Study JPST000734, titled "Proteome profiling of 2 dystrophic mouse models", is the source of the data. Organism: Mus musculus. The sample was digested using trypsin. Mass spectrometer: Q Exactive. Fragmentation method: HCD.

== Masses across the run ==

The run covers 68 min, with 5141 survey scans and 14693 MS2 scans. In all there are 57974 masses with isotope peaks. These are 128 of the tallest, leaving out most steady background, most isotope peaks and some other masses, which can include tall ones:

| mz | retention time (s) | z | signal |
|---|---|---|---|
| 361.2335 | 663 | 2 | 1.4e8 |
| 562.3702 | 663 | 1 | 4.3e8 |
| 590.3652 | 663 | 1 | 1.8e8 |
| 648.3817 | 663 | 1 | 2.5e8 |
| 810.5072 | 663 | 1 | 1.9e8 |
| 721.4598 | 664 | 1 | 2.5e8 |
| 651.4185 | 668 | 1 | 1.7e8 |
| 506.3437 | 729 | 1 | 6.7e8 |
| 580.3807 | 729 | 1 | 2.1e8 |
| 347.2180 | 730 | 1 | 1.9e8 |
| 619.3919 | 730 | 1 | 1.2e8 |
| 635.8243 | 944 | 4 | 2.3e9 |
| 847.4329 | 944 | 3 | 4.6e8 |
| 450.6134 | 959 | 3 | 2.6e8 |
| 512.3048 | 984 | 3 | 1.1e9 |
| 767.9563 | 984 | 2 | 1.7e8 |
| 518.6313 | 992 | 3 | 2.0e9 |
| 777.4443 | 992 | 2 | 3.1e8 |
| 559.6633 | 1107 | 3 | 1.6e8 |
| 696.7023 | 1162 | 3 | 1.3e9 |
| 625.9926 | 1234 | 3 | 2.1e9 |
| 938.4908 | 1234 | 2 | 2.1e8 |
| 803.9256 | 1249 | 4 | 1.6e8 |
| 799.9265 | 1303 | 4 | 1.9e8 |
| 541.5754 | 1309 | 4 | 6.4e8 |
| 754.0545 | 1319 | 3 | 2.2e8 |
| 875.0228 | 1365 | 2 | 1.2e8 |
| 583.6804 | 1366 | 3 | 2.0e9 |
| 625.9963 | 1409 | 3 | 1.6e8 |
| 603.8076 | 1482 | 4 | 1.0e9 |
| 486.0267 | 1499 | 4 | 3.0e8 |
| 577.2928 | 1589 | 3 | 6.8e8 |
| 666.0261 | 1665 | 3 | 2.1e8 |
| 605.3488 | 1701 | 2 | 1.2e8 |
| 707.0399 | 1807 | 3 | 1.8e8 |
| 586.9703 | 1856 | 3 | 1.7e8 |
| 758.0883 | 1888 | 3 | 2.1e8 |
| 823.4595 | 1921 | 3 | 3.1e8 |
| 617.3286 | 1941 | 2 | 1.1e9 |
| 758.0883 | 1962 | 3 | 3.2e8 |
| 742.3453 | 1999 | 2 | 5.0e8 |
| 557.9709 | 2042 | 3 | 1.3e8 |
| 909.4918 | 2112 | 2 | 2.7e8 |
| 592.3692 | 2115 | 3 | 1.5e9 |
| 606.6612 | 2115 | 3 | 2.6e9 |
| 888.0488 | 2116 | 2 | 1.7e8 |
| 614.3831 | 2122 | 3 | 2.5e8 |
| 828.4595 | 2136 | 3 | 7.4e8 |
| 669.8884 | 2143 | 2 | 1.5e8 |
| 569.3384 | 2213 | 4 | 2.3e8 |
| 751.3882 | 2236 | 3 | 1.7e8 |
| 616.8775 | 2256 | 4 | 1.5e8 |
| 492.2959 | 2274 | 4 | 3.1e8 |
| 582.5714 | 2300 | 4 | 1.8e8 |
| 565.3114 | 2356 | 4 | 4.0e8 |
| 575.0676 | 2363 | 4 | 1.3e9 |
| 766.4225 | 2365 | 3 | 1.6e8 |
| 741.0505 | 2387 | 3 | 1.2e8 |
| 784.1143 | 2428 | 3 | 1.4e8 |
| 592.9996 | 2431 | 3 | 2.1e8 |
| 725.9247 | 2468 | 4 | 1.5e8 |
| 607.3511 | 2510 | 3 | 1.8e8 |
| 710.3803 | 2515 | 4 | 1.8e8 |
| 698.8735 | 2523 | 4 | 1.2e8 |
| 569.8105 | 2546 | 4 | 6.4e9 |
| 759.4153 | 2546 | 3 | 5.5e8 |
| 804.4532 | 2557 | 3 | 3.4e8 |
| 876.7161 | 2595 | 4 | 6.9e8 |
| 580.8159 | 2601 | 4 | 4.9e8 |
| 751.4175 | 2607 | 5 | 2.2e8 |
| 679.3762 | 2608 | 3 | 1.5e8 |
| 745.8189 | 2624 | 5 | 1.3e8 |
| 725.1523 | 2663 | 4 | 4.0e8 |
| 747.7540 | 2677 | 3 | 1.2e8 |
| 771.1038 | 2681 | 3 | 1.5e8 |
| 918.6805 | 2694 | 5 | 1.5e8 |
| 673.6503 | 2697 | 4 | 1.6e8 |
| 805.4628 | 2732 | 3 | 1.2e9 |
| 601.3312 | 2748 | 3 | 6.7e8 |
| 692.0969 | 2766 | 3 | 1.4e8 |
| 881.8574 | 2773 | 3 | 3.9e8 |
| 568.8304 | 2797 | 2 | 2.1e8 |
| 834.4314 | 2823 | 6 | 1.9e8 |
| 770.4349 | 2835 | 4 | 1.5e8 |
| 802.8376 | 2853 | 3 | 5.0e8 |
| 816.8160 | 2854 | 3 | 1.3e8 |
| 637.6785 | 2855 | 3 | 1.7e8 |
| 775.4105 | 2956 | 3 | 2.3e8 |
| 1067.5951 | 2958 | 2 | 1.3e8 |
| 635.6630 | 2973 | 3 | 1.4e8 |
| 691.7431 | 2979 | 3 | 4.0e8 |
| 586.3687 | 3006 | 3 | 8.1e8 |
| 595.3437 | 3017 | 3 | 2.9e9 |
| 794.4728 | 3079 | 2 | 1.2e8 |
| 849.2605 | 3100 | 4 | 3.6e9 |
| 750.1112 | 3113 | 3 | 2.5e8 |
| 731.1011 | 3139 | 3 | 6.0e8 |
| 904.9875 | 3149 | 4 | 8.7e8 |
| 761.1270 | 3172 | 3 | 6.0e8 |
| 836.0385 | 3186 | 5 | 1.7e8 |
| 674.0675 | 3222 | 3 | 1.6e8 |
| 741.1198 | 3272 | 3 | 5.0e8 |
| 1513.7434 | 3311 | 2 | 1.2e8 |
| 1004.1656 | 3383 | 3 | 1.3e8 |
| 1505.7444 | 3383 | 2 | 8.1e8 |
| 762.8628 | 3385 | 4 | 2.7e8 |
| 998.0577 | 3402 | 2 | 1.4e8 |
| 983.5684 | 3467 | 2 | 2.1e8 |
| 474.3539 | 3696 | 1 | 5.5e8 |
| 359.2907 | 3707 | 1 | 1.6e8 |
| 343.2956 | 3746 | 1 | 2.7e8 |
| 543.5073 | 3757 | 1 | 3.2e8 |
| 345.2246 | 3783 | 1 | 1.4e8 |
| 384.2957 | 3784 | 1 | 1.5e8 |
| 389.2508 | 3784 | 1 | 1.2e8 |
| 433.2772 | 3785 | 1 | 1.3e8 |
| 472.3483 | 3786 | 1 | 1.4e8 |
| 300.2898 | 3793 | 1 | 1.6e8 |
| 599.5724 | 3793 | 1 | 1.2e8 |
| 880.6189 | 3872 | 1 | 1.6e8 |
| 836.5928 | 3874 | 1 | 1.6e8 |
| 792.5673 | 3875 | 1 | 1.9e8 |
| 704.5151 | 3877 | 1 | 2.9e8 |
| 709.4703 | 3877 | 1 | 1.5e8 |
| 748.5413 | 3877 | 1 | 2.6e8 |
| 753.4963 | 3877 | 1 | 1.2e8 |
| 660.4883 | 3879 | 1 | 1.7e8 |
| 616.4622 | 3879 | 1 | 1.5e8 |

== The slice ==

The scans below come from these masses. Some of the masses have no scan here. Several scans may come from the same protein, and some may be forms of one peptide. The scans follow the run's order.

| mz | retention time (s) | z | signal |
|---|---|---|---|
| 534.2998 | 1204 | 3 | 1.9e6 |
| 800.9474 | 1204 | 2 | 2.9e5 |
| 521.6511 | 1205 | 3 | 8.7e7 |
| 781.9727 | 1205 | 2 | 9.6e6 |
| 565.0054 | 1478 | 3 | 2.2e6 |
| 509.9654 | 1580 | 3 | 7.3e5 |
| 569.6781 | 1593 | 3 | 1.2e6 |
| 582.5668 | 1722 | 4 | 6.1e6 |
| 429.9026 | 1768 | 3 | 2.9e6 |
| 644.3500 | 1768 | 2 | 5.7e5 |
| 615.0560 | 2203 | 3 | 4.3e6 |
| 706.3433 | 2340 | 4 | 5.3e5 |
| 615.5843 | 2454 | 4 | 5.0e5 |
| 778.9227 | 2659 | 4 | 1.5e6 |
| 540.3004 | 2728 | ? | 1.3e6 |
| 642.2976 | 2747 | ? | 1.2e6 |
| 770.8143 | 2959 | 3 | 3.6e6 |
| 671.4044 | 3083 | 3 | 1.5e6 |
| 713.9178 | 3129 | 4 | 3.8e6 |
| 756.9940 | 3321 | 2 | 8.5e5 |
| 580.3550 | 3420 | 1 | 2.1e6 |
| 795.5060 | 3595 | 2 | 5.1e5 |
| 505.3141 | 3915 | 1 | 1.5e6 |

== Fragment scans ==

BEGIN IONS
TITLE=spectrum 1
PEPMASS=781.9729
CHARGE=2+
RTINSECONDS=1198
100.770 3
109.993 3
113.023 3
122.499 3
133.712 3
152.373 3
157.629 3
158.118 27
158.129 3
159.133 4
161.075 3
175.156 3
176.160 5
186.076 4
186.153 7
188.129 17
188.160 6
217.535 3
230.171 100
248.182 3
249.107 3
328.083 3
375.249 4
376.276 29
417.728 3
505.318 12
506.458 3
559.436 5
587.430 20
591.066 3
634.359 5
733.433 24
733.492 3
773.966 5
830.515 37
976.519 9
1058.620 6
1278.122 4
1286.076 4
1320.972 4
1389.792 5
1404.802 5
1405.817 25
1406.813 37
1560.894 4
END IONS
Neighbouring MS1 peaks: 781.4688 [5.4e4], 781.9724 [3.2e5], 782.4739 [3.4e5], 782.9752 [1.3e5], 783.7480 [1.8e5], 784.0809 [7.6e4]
Fragment ions:
cleaved tag	230.171
b3	830.515
y1	376.276
y4	733.433
b1	587.430
y2	505.318
y6	976.519
b5	1058.620
a1	559.436
y3	634.359
Rank 1: (tmt)-K(tmt)QDVEEK(tmt) (fairly confident, 95%)
From: a variant or close relative of Titin (Ttn, A2ASS6)

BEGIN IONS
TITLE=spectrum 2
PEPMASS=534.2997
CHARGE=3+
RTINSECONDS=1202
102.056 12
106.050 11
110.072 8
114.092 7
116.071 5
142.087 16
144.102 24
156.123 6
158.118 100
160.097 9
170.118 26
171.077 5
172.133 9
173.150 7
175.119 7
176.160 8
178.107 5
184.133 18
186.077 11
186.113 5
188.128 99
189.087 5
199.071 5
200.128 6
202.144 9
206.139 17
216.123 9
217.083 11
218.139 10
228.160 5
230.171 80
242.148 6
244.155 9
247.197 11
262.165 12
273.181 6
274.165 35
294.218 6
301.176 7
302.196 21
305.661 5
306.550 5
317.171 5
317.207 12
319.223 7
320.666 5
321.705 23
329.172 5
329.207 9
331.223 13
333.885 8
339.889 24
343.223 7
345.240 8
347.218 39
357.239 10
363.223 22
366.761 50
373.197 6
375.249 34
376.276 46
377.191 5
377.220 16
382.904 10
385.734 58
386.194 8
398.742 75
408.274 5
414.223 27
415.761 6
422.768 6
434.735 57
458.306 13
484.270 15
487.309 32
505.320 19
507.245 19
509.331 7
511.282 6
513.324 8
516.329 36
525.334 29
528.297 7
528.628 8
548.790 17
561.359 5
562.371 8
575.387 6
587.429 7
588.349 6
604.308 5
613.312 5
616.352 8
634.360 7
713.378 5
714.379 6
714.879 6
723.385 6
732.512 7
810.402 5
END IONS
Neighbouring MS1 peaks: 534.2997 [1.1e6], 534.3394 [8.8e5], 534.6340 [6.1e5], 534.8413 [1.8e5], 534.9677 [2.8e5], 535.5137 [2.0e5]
Compared with scan 1, this peptide measures about 37.95 Da heavier. Shared peaks include scan 1's b1, y1, y2 and y3.
Fragment ions:
cleaved tag	230.171
b3(2+)	434.735
y1	376.276
y2-H2O	487.309
y2	505.320
b5(2+)	548.790
b4(2+)	484.270
immonium E	102.056
y2-H2O(2+)	244.155
y3-H2O	616.352
precursor-NH3(3+)	528.628
precursor-H2O(3+)	528.297
y3	634.360
b1	587.429
b1(2+)	294.218
b6-H2O(2+)	604.308
b6(2+)	613.312
Rank 1: (tmt)-K(tmt)QDVEEK(tmt) plus a calcium ion in place of two protons (+37.947 Da), site not determined (fairly confident, 90%)
From: a variant or close relative of Titin (Ttn, A2ASS6)

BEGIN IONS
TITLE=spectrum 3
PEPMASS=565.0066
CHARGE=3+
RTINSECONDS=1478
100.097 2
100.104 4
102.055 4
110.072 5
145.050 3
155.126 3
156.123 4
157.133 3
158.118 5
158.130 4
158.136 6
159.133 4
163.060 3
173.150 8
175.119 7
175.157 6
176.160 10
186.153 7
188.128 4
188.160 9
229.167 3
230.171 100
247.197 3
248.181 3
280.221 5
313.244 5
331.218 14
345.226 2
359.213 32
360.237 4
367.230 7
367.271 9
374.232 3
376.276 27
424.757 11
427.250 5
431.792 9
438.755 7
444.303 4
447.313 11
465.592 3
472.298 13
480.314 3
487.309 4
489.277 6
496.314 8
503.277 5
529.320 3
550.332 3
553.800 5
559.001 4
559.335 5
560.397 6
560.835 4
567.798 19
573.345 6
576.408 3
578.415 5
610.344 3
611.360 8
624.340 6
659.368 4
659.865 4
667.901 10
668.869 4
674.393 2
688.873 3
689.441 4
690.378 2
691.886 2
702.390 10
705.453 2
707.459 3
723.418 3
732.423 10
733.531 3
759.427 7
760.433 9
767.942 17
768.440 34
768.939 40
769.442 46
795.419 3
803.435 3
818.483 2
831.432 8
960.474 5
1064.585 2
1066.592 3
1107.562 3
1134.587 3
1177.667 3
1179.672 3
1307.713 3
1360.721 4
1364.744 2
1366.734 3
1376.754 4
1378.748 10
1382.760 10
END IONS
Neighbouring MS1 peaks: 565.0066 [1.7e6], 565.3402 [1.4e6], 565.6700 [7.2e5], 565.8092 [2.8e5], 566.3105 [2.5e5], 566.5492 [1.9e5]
Fragment ions:
cleaved tag	230.171
b1	359.213
y1	376.276
a1	331.218
b2	472.298
y7(2+)	667.901
b4	702.390
y3(2+)	431.792
y2(2+)	367.271
y4(2+)	496.314
y6(2+)	611.360
b5	831.432
b3	573.345
b6	960.474
precursor-NH3(3+)	559.335
a2	444.303
b7(2+) M+1	659.865
y4-H2O(2+)	487.309
y5(2+)	560.835
b7(2+)	659.368
immonium E	102.055
precursor-H2O(3+)	559.001
a5	803.435
y2	733.531
a4	674.393
Rank 1: (tmt)-ELTEEEK(tmt)K(tmt) (confident, 99%)
From: Titin (Ttn, A2ASS6)
Likely co-fragmented peptide: (tmt)-K(tmt)C(cam)EEELAK(tmt) (3+, m/z 565.33): y2 447.313, y3 560.397, y4 689.441, y5 818.483, y7 1107.562, b5 1134.587

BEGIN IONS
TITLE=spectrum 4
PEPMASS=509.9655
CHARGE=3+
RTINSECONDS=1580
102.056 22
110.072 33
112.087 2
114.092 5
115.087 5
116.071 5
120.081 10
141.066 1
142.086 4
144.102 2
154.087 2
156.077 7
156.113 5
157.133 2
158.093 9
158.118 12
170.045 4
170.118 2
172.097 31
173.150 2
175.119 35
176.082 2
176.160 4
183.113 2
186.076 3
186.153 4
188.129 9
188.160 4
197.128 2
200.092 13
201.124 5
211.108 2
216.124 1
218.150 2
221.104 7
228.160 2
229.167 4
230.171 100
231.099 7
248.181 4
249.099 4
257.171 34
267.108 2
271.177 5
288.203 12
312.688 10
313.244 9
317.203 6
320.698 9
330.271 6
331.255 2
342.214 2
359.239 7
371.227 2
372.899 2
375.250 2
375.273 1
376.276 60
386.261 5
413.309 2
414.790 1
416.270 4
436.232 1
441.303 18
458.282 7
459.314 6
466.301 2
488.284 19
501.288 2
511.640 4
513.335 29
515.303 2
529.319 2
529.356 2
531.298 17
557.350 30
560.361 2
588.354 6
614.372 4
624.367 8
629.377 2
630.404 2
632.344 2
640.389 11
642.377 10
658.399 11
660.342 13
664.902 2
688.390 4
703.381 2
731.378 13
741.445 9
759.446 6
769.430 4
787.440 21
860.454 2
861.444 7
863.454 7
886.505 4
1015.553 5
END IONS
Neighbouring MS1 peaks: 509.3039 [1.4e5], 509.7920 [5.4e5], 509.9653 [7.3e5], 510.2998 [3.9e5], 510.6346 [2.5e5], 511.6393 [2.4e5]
Fragment ions:
cleaved tag	230.171
y1	376.276
y2(2+)	257.171
immonium H	110.072
b2	557.350
y2	513.335
immonium E	102.056
b4	787.440
b3	658.399
b3-H2O	640.389
y3-H2O(2+)	312.688
y3	642.377
y4	741.445
b3-H2O(2+)	320.698
y3-H2O	624.367
a4	759.446
b6	1015.553
b4-H2O	769.430
b5	886.505
y4(2+)	371.227
a2	529.356
a3	630.404
Rank 1: (tmt)-VK(succ)TEVEHK(tmt) (fairly confident, 90%)
From: Titin (Ttn, A2ASS6)

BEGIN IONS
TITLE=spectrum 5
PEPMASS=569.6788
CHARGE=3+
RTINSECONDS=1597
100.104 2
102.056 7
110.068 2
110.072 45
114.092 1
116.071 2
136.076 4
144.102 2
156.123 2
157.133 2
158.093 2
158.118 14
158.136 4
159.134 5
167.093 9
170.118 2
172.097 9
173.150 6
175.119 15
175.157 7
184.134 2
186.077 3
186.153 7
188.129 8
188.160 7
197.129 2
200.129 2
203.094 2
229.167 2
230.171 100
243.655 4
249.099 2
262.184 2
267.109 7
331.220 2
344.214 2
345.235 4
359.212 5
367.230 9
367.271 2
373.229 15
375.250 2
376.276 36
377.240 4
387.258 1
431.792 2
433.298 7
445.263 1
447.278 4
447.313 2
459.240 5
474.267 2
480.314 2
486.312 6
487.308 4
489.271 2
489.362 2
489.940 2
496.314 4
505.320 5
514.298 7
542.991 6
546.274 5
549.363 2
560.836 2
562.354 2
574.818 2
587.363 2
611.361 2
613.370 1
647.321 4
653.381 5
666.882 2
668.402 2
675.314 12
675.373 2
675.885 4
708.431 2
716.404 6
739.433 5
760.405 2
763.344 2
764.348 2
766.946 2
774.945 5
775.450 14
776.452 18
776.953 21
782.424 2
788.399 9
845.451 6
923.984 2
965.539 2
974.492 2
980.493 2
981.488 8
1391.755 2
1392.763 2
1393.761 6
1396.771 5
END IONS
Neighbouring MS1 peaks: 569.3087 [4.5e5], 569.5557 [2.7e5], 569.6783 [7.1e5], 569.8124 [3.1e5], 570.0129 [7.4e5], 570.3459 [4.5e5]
Against scan 3, the neutral mass is about 14.02 Da heavier. Shared peaks include scan 3's y1, y2(2+), y3(2+), y4(2+), y5(2+) and y6(2+). Shifted by that mass: scan 3's b1 to 373.229, b2 to 486.312, b3 to 587.363, b4 to 716.404, b5 to 845.451.
Fragment ions:
cleaved tag	230.171
y1	376.276
b1	373.229
immonium E	102.056
b5	845.451
b2	486.312
b4	716.404
y4(2+)	496.314
y4-H2O(2+)	487.308
a1	345.235
y6(2+)	611.361
y5(2+)	560.836
y2(2+)	367.271
y3(2+)	431.792
b3	587.363
b6	974.492
Rank 1: (tmt)-E(me)LTEEEK(tmt)K(tmt) (fairly confident, 90%)
From: Titin (Ttn, A2ASS6)

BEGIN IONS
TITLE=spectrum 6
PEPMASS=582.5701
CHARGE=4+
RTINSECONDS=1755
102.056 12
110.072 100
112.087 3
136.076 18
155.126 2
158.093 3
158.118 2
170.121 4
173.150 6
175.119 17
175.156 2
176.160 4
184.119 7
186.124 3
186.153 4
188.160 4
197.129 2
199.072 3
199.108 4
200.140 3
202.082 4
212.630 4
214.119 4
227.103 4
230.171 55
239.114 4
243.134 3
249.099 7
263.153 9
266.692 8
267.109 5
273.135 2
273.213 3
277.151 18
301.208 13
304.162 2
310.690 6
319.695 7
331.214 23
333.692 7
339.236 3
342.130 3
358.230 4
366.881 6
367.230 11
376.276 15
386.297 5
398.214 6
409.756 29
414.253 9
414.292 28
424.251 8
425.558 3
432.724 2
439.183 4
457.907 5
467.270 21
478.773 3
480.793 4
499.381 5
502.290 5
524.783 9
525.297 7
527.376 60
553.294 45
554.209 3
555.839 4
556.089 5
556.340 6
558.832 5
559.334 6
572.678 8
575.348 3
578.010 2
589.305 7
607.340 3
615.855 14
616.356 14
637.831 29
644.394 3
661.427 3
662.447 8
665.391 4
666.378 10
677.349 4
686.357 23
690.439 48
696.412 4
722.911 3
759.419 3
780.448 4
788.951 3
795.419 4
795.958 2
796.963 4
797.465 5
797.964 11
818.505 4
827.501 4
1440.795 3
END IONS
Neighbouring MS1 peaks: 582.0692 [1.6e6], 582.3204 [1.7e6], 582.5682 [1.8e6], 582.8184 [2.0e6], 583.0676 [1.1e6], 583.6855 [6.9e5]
Fragment ions:
immonium H	110.072
cleaved tag	230.171
b3	553.294
y3(2+)	331.214
b3(2+)	277.151
y1	376.276
y8(2+) M+1	616.356
y8(2+)	615.855
immonium E	102.056
b1	367.230
b4	666.378
y2(2+)	266.692
b2	424.251
a3	525.297
b4(2+)	333.692
b1(2+)	184.119
y7(2+) M+1	559.334
b5(2+)	398.214
y7(2+)	558.832
y6(2+)	502.290
b5	795.419
y9(2+)	665.391
b2(2+)	212.630
y8-NH3(2+)	607.340
y3	661.427
y3-NH3	644.394
a1	339.236
immonium R-NH3	112.087
y4-NH3	759.419
b6-H2O(2+)	432.724
Rank 1: (tmt)-HGEIESNVNLQVDERK(tmt) as its M+2 isotope (leaning, 70%) / (tmt)-HGEIESN(deam)VNLQVDERK(tmt) as its M+1 isotope (doubtful, 25%)
The extra dalton could be deamidation or an isotope peak.
From: Titin (Ttn, A2ASS6)

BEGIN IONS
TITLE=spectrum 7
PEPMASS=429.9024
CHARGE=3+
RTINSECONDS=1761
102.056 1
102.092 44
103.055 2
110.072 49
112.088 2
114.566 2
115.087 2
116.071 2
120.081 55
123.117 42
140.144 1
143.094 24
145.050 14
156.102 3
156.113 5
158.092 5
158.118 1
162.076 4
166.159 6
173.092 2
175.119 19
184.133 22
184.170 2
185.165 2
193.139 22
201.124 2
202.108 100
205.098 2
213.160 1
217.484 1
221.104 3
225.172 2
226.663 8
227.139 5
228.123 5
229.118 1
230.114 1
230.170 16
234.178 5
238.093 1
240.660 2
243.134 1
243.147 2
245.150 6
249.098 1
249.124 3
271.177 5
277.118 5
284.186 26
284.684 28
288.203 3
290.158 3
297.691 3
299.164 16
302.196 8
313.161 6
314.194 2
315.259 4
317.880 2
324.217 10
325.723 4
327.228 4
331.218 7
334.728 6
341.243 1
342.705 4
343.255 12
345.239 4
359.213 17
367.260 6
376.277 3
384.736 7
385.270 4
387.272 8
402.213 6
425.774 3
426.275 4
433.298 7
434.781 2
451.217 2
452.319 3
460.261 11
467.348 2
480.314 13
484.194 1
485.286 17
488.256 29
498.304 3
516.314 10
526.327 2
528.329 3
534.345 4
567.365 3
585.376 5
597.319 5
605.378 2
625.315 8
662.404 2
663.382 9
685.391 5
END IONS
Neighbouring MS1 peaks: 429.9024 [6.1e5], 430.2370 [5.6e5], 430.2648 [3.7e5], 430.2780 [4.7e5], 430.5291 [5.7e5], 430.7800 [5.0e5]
Fragment ions:
immonium F	120.081
immonium H	110.072
b2	488.256
y1	175.119
b1	359.213
cleaved tag	230.170
a2	460.261
y4	516.314
y5	663.382
y3	387.272
b3	625.315
a1	331.218
b3(2+)	313.161
y2-NH3	271.177
y1-NH3	158.092
a3	597.319
y2	288.203
y4-H2O	498.304
b5(2+)	451.217
immonium R-NH3	112.088
immonium E	102.056
Rank 1: (tmt)-EEHFEVLR (confident, 99%)
From: Titin (Ttn, A2ASS6)

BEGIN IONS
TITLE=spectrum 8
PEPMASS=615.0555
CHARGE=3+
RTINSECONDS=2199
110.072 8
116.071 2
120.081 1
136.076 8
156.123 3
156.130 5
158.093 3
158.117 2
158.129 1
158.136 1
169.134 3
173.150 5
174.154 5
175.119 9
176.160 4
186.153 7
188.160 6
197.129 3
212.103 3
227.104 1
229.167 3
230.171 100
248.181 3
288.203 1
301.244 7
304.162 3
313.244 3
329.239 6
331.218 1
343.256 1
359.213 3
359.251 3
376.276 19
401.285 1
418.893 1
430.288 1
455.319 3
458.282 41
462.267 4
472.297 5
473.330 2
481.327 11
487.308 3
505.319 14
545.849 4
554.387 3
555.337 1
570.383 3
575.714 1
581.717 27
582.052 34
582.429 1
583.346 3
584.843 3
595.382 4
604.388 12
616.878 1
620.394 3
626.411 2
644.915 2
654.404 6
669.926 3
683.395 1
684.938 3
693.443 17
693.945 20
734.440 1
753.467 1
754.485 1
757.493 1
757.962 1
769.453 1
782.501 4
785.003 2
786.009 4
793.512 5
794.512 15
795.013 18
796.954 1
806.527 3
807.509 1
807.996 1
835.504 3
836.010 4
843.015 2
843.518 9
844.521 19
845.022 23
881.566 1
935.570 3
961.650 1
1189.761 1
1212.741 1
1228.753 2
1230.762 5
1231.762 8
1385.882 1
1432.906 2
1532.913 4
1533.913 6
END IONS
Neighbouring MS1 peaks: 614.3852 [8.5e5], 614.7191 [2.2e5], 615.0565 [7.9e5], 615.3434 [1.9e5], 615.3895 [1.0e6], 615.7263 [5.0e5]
Fragment ions:
cleaved tag	230.171
b1	458.282
y8(2+) M+1	693.945
y1	376.276
y8(2+)	693.443
y2	505.319
y3	604.388
y4(2+)	481.327
b3	654.404
y6(2+)	595.382
int PVVEK(tmt)	782.501
y5(2+)	545.849
b6(2+)	620.394
b7(2+)	669.926
y2-H2O	487.308
y1-NH3	359.251
y7(2+)	644.915
a3	626.411
int PVVEK(tmt)V	881.566
y4	961.650
b4	753.467
y6	1189.761
a1	430.288
b2	555.337
b8(2+)	734.440
y8	1385.882
Rank 1: (tmt)-K(succ)PVVEK(tmt)VEK(tmt) (fairly confident, 90%)
From: Titin (Ttn, A2ASS6)

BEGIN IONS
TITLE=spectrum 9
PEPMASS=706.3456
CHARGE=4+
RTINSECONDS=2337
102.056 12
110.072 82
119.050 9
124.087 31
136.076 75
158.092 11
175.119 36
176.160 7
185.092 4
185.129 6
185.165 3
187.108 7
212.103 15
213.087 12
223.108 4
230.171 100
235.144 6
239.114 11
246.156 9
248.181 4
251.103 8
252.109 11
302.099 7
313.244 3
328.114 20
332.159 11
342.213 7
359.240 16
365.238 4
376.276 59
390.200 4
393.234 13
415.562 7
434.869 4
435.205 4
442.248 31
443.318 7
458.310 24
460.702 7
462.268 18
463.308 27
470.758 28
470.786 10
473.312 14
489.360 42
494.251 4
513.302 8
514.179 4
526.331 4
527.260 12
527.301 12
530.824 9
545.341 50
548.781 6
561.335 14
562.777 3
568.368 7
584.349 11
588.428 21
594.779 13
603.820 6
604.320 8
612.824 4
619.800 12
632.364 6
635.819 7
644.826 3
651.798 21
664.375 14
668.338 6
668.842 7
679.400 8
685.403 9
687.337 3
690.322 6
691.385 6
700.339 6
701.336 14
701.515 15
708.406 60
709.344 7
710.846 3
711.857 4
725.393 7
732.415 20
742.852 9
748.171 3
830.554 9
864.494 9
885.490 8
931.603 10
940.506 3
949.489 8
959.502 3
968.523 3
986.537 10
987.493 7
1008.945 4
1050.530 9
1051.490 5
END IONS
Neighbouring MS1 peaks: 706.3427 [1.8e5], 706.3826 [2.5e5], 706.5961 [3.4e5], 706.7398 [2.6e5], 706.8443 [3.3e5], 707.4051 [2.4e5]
Fragment ions:
cleaved tag	230.171
immonium H	110.072
immonium Y	136.076
y6	708.406
y5	545.341
y1	175.119
y4	458.310
b8(2+)	651.798
int PDD	328.114
y3	359.240
b9(2+)	701.336
b7(2+)	594.779
b2	527.260
immonium E	102.056
y1-NH3	158.092
b10-H2O(2+)	742.852
y2	246.156
y8	864.494
b5-H2O(2+)	460.702
b6-CH4SO	987.493
int DEG	302.099
y3-NH3	342.213
b3	690.322
b6	1051.490
b1	390.200
b8(3+) M+1	435.205
int PDDEG	514.179
b8(3+)	434.869
Rank 1: (tmt)-C(cam)HYM(ox)TIHNVTPDDEGVYSVIAR (confident, 99%)
From: Titin (Ttn, A2ASS6)

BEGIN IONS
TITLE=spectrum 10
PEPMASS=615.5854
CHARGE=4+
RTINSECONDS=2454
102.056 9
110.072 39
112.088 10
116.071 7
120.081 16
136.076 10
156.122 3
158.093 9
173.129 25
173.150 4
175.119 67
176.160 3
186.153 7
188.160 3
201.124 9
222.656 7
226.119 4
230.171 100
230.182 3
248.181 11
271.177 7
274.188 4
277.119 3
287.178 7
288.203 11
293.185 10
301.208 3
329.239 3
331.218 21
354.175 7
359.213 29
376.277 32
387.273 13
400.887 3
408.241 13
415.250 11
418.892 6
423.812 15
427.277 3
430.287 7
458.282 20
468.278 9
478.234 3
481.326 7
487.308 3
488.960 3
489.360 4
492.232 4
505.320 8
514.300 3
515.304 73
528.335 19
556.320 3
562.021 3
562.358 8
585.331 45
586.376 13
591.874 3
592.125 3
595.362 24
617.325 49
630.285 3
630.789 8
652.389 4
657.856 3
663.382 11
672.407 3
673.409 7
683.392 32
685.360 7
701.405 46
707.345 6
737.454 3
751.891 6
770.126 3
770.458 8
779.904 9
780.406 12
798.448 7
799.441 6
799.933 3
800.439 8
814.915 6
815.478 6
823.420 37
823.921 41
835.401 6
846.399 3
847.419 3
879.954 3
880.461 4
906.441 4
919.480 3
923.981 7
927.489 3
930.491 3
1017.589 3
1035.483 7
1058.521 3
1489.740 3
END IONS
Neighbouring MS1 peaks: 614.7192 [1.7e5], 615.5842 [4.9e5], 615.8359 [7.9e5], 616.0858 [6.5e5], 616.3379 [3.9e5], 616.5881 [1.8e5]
Relative to scan 7, the neutral mass is about 1171.63 Da heavier. Recurring here: scan 7's b1, y1, y2, y3 and y5.
Fragment ions:
cleaved tag	230.171
b3	515.304
y1	175.119
b5	701.405
y14(2+) M+1	823.921
immonium H	110.072
y14(2+)	823.420
b5-H2O	683.392
b1	359.213
a1	331.218
b2	458.282
immonium F	120.081
y3	387.273
y13(2+) M+1	780.406
y5	663.382
y2	288.203
immonium R-NH3	112.088
y13(2+)	779.904
immonium E	102.056
y1-NH3	158.093
y6	800.439
y2-NH3	271.177
a2	430.287
a5	673.409
y15(2+) M+1	880.461
y8	1058.521
a3	487.308
y15(2+)	879.954
Rank 1: (tmt)-EVGVSISGSTVREEHFEVLR (confident, 99%)
From: Titin (Ttn, A2ASS6)

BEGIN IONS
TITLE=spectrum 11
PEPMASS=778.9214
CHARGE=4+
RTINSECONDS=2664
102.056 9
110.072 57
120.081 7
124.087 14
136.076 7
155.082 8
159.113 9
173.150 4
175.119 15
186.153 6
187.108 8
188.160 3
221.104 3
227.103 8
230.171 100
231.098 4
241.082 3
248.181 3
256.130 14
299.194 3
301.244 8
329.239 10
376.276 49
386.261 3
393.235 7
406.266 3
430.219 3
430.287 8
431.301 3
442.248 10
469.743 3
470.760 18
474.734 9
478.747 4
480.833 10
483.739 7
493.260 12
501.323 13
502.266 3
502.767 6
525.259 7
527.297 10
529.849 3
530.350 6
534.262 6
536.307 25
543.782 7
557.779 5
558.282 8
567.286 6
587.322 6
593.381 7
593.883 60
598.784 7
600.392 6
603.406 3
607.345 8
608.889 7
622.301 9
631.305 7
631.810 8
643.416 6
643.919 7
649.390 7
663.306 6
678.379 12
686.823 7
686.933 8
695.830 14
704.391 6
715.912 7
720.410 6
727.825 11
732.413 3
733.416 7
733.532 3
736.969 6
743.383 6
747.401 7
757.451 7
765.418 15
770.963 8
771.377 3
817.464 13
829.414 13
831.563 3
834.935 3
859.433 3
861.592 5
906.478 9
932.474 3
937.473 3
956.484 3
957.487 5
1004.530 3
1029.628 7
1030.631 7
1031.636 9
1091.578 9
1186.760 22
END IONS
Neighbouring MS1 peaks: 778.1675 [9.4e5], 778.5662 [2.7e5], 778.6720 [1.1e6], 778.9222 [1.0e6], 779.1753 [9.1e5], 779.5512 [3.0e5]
Fragment ions:
cleaved tag	230.171
y6(2+)	593.883
immonium H	110.072
y1	376.276
y6	1186.760
b5-CH4SO	765.418
b5	829.414
b4-CH4SO	678.379
b10(2+)	727.825
y4(2+)	480.833
b6-H2O(2+)	474.734
immonium E	102.056
b3-CH4SO	607.345
y8(2+)	686.933
immonium F	120.081
b6(2+)	483.739
b8(2+)	598.784
y7(2+) M+1	643.919
b7-H2O(2+)	525.259
y7(2+)	643.416
b9(2+)	663.306
b7(2+)	534.262
y3	861.592
y3(2+)	431.301
y2	733.532
Rank 1: (tmt)-M(ox)FFASHTEEEVSVSVPEVQK(tmt)K(tmt) as its M+1 isotope (confident, 99%)
From: Titin (Ttn, A2ASS6)

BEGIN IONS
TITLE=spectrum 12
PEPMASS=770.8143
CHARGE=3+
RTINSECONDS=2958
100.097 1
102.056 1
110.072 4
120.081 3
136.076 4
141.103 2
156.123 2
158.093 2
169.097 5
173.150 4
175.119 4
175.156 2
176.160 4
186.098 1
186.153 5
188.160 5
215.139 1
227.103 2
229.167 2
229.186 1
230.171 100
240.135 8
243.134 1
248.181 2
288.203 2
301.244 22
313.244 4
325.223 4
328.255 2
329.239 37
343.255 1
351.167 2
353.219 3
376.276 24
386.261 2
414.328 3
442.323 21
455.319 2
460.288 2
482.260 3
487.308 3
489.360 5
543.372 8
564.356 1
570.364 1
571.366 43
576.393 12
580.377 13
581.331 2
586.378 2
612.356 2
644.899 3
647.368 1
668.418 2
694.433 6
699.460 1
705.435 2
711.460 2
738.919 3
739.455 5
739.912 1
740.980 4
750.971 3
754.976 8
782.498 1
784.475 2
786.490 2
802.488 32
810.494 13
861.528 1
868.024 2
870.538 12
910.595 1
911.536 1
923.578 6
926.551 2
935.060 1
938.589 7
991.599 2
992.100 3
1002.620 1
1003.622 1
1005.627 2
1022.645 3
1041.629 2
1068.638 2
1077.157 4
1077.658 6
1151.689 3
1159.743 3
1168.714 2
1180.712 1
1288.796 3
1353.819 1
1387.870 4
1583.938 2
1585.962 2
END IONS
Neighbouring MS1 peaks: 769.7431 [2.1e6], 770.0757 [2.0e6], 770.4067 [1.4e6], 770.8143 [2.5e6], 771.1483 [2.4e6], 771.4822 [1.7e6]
Fragment ions:
cleaved tag	230.171
b3	571.366
b1	329.239
y5	802.488
y1	376.276
a1	301.244
b2	442.323
b6	810.494
y6(2+)	580.377
y3	576.393
y12(2+)	870.538
int PAA	240.135
a3	543.372
b10(2+)	754.976
b7	923.578
y8(2+)	694.433
int PA	169.097
y2	489.360
b5	739.455
y8	1387.870
a2	414.328
int EK(tmt)	487.308
y4(2+)	353.219
b9	1151.689
b8	1022.645
y14(2+) M+1	992.100
y7(2+)	644.899
y7	1288.796
y6	1159.743
y9(2+)	750.971
y4	705.435
int K(tmt)P	455.319
b12(2+)	868.024
int VEK(tmt)	586.378
y14(2+)	991.599
y13-NH3(2+)	926.551
b4	668.418
y10(2+)	786.490
int EP	227.103
int PAAIVE	581.331
int PA-CO	141.103
y5-H2O	784.475
a5	711.460
a6	782.498
y13(2+)	935.060
b13(2+)	911.536
immonium E	102.056
int LE	243.134
y12-H2O(2+)	861.528
int IVEK(tmt)	699.460
int LE-CO	215.139
Rank 1: (tmt)-VLEPAAIVEK(tmt)PESIK(tmt) (confident, 99%)
From: Titin (Ttn, A2ASS6)

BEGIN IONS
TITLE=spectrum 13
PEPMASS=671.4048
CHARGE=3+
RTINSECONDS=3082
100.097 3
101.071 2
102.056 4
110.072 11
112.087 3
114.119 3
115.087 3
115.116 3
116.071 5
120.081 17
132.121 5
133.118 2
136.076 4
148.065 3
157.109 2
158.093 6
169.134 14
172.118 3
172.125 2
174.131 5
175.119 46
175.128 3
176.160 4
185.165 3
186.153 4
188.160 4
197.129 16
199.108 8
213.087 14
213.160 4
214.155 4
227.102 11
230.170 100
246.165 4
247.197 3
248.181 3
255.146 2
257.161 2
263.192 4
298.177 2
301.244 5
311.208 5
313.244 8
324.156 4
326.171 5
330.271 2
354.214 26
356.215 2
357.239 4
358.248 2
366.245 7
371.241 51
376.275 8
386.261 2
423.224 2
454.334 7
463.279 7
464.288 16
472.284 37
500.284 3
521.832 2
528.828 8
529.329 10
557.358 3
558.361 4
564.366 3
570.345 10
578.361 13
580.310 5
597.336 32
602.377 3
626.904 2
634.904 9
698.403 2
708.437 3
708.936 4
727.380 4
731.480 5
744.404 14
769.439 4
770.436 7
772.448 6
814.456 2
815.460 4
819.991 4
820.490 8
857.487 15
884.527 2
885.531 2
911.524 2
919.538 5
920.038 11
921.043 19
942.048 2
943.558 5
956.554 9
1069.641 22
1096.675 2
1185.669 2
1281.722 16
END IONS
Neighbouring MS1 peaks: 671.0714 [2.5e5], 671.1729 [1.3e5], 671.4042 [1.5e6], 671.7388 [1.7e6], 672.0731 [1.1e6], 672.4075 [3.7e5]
Fragment ions: -
Rank 1: none found

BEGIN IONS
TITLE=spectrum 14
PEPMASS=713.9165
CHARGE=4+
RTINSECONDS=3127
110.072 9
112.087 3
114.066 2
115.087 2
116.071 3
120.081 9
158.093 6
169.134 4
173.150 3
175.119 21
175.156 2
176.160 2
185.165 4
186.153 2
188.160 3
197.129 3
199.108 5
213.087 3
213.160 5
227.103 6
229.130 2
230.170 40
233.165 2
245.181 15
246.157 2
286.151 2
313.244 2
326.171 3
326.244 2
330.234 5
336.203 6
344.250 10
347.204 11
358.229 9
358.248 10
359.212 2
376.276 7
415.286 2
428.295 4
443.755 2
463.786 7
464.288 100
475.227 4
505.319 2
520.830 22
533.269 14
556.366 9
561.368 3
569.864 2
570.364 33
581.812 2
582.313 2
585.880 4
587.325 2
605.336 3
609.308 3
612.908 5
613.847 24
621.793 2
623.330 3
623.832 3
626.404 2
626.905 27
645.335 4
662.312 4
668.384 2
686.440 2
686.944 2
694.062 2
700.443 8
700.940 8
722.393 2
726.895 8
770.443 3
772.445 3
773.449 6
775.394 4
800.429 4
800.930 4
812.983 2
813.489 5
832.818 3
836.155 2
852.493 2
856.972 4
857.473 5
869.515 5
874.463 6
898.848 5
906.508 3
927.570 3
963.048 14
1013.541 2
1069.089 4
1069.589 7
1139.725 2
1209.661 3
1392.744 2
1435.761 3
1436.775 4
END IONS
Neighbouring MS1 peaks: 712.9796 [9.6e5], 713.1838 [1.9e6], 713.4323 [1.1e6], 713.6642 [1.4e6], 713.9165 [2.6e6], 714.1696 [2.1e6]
Fragment ions:
b4(2+)	464.288
cleaved tag	230.170
b6(2+)	570.364
b7(2+)	626.905
y11(2+)	613.847
b5(2+)	520.830
y1	175.119
y17(2+)	963.048
y5	533.269
y3	347.204
b2(2+)	358.248
b1	358.229
immonium F	120.081
y13(2+)	726.895
b8(2+) M+1	700.940
b8(2+)	700.443
y19(2+) M+1	1069.589
int PE	227.103
y8	874.463
y1-NH3	158.093
a1	330.234
b10(2+)	813.489
y15(2+) M+1	857.473
int IV	213.160
int PE-CO	199.108
int PV-CO	169.134
y14(2+) M+1	800.930
y15(2+)	856.972
y6	662.312
y7	775.394
int IV-CO	185.165
y14(2+)	800.429
y13-NH3 M+1	1436.775
y19(2+)	1069.089
immonium R-NH3	112.087
y13-NH3	1435.761
int PD	213.087
y11-NH3	1209.661
b4	927.570
y16(2+)	906.508
y11-NH3(2+)	605.336
int PDI	326.171
int PV	197.129
y2-NH3	229.130
y9-NH3	1013.541
b6	1139.725
y2	246.157
int IVL	326.244
Rank 1: (tmt)-QK(tmt)PDIVLFPEPVRVLEGETAR as its M+1 isotope (confident, 99%)
From: Titin (Ttn, A2ASS6)

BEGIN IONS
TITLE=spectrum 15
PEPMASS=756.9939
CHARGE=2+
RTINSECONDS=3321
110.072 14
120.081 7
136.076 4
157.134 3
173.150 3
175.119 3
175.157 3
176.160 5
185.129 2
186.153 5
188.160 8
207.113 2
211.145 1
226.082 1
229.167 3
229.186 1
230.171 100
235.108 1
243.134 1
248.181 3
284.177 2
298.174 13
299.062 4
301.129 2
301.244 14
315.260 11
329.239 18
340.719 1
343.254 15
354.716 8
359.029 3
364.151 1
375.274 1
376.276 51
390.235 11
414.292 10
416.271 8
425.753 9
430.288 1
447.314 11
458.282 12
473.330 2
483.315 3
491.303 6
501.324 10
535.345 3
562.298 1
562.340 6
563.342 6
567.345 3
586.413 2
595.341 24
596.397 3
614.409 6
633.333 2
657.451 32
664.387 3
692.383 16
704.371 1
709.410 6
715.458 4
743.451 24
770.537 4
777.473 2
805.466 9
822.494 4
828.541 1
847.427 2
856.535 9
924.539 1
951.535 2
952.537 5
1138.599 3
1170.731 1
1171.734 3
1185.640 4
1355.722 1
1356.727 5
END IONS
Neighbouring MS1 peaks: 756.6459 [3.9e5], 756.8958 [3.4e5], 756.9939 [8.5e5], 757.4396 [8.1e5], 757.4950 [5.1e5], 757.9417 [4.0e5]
Fragment ions:
cleaved tag	230.171
y1	376.276
y4	657.451
b5	743.451
b1	343.254
y2	447.314
a1	315.260
b2	414.292
b3	501.324
b6	856.535
b4	614.409
y5	770.537
a5	715.458
b4-H2O	596.397
b3-H2O	483.315
a3	473.330
a4	586.413
y9	1170.731
a6	828.541
y2-NH3	430.288
Rank 1: (tmt)-IASLEIPLAK(tmt) (confident, 99%)
From: Titin (Ttn, A2ASS6)
Likely co-fragmented peptide: (tmt)-VSFELFADK(tmt) (2+, m/z 757.44): b2 416.271, y2 491.303, y3 562.340, b3 563.342, b4 692.383, y4 709.410, b5 805.466, y5 822.494, y6 951.535, b6 952.537, b8 1138.599, y8 1185.640

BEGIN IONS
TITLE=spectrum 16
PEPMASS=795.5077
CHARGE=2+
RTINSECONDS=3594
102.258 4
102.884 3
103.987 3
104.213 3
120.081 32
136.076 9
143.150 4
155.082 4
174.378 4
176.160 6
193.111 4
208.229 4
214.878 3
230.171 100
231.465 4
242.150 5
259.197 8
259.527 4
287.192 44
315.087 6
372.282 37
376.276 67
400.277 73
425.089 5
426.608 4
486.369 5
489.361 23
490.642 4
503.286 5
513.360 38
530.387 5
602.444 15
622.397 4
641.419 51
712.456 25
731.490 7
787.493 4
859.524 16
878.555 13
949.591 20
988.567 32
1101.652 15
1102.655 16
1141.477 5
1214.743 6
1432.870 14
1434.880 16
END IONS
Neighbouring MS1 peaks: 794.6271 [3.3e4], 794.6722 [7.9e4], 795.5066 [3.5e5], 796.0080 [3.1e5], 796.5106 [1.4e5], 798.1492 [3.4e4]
Fragment ions:
cleaved tag	230.171
b2	400.277
y1	376.276
b4	641.419
b1	287.192
b3	513.360
a2	372.282
b7	988.567
immonium F	120.081
b5	712.456
y2	489.361
y6	949.591
b8 M+1	1102.655
b6	859.524
y3	602.444
b8	1101.652
y5	878.555
a1	259.197
y4	731.490
b9	1214.743
int FELL	503.286
int LQ	242.150
Rank 1: (tmt)-GLLQAFELLK(tmt) (confident, 99%)
From: Titin (Ttn, A2ASS6)

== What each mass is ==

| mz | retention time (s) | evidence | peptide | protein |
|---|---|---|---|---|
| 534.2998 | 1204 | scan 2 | (tmt)-K(tmt)QDVEEK(tmt) + a calcium ion in place of two protons (+37.947 Da) (site open) | a variant or close relative of Ttn |
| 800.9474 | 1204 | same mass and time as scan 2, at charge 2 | (tmt)-K(tmt)QDVEEK(tmt) plus a calcium ion in place of two protons (+37.947 Da), site not determined | a variant or close relative of Ttn |
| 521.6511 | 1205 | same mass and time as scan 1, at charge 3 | (tmt)-K(tmt)QDVEEK(tmt) | a variant or close relative of Ttn |
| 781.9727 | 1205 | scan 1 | (tmt)-K(tmt)QDVEEK(tmt) | a variant or close relative of Ttn |
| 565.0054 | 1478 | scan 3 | (tmt)-ELTEEEK(tmt)K(tmt) | Ttn |
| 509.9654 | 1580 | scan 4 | (tmt)-VK(succ)TEVEHK(tmt) | Ttn |
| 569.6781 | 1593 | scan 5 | (tmt)-E(me)LTEEEK(tmt)K(tmt) | Ttn |
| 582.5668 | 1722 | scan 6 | (tmt)-HGEIESNVNLQVDERK(tmt) as its M+2 isotope (uncertain) | Ttn |
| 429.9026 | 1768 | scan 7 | (tmt)-EEHFEVLR | Ttn |
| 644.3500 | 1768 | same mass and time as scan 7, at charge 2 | (tmt)-EEHFEVLR | Ttn |
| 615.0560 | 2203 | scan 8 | (tmt)-K(succ)PVVEK(tmt)VEK(tmt) | Ttn |
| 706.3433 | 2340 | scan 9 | (tmt)-C(cam)HYM(ox)TIHNVTPDDEGVYSVIAR | Ttn |
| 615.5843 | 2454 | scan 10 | (tmt)-EVGVSISGSTVREEHFEVLR | Ttn |
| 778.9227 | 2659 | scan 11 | (tmt)-M(ox)FFASHTEEEVSVSVPEVQK(tmt)K(tmt) as its M+1 isotope | Ttn |
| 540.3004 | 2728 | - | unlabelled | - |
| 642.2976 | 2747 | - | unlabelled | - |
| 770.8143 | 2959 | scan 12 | (tmt)-VLEPAAIVEK(tmt)PESIK(tmt) | Ttn |
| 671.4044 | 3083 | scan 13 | unlabelled | - |
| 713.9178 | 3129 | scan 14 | (tmt)-QK(tmt)PDIVLFPEPVRVLEGETAR as its M+1 isotope | Ttn |
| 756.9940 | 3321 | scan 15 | (tmt)-IASLEIPLAK(tmt) | Ttn |
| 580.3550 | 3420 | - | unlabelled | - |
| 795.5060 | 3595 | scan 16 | (tmt)-GLLQAFELLK(tmt) | Ttn |
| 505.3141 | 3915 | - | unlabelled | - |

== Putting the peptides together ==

- Scans 1, 2, 3, 4, 5, 6, 7, 8, 9, 10, 11, 12, 14, 15 and 16: 13 peptides of Titin (Ttn, A2ASS6) or of its close relatives.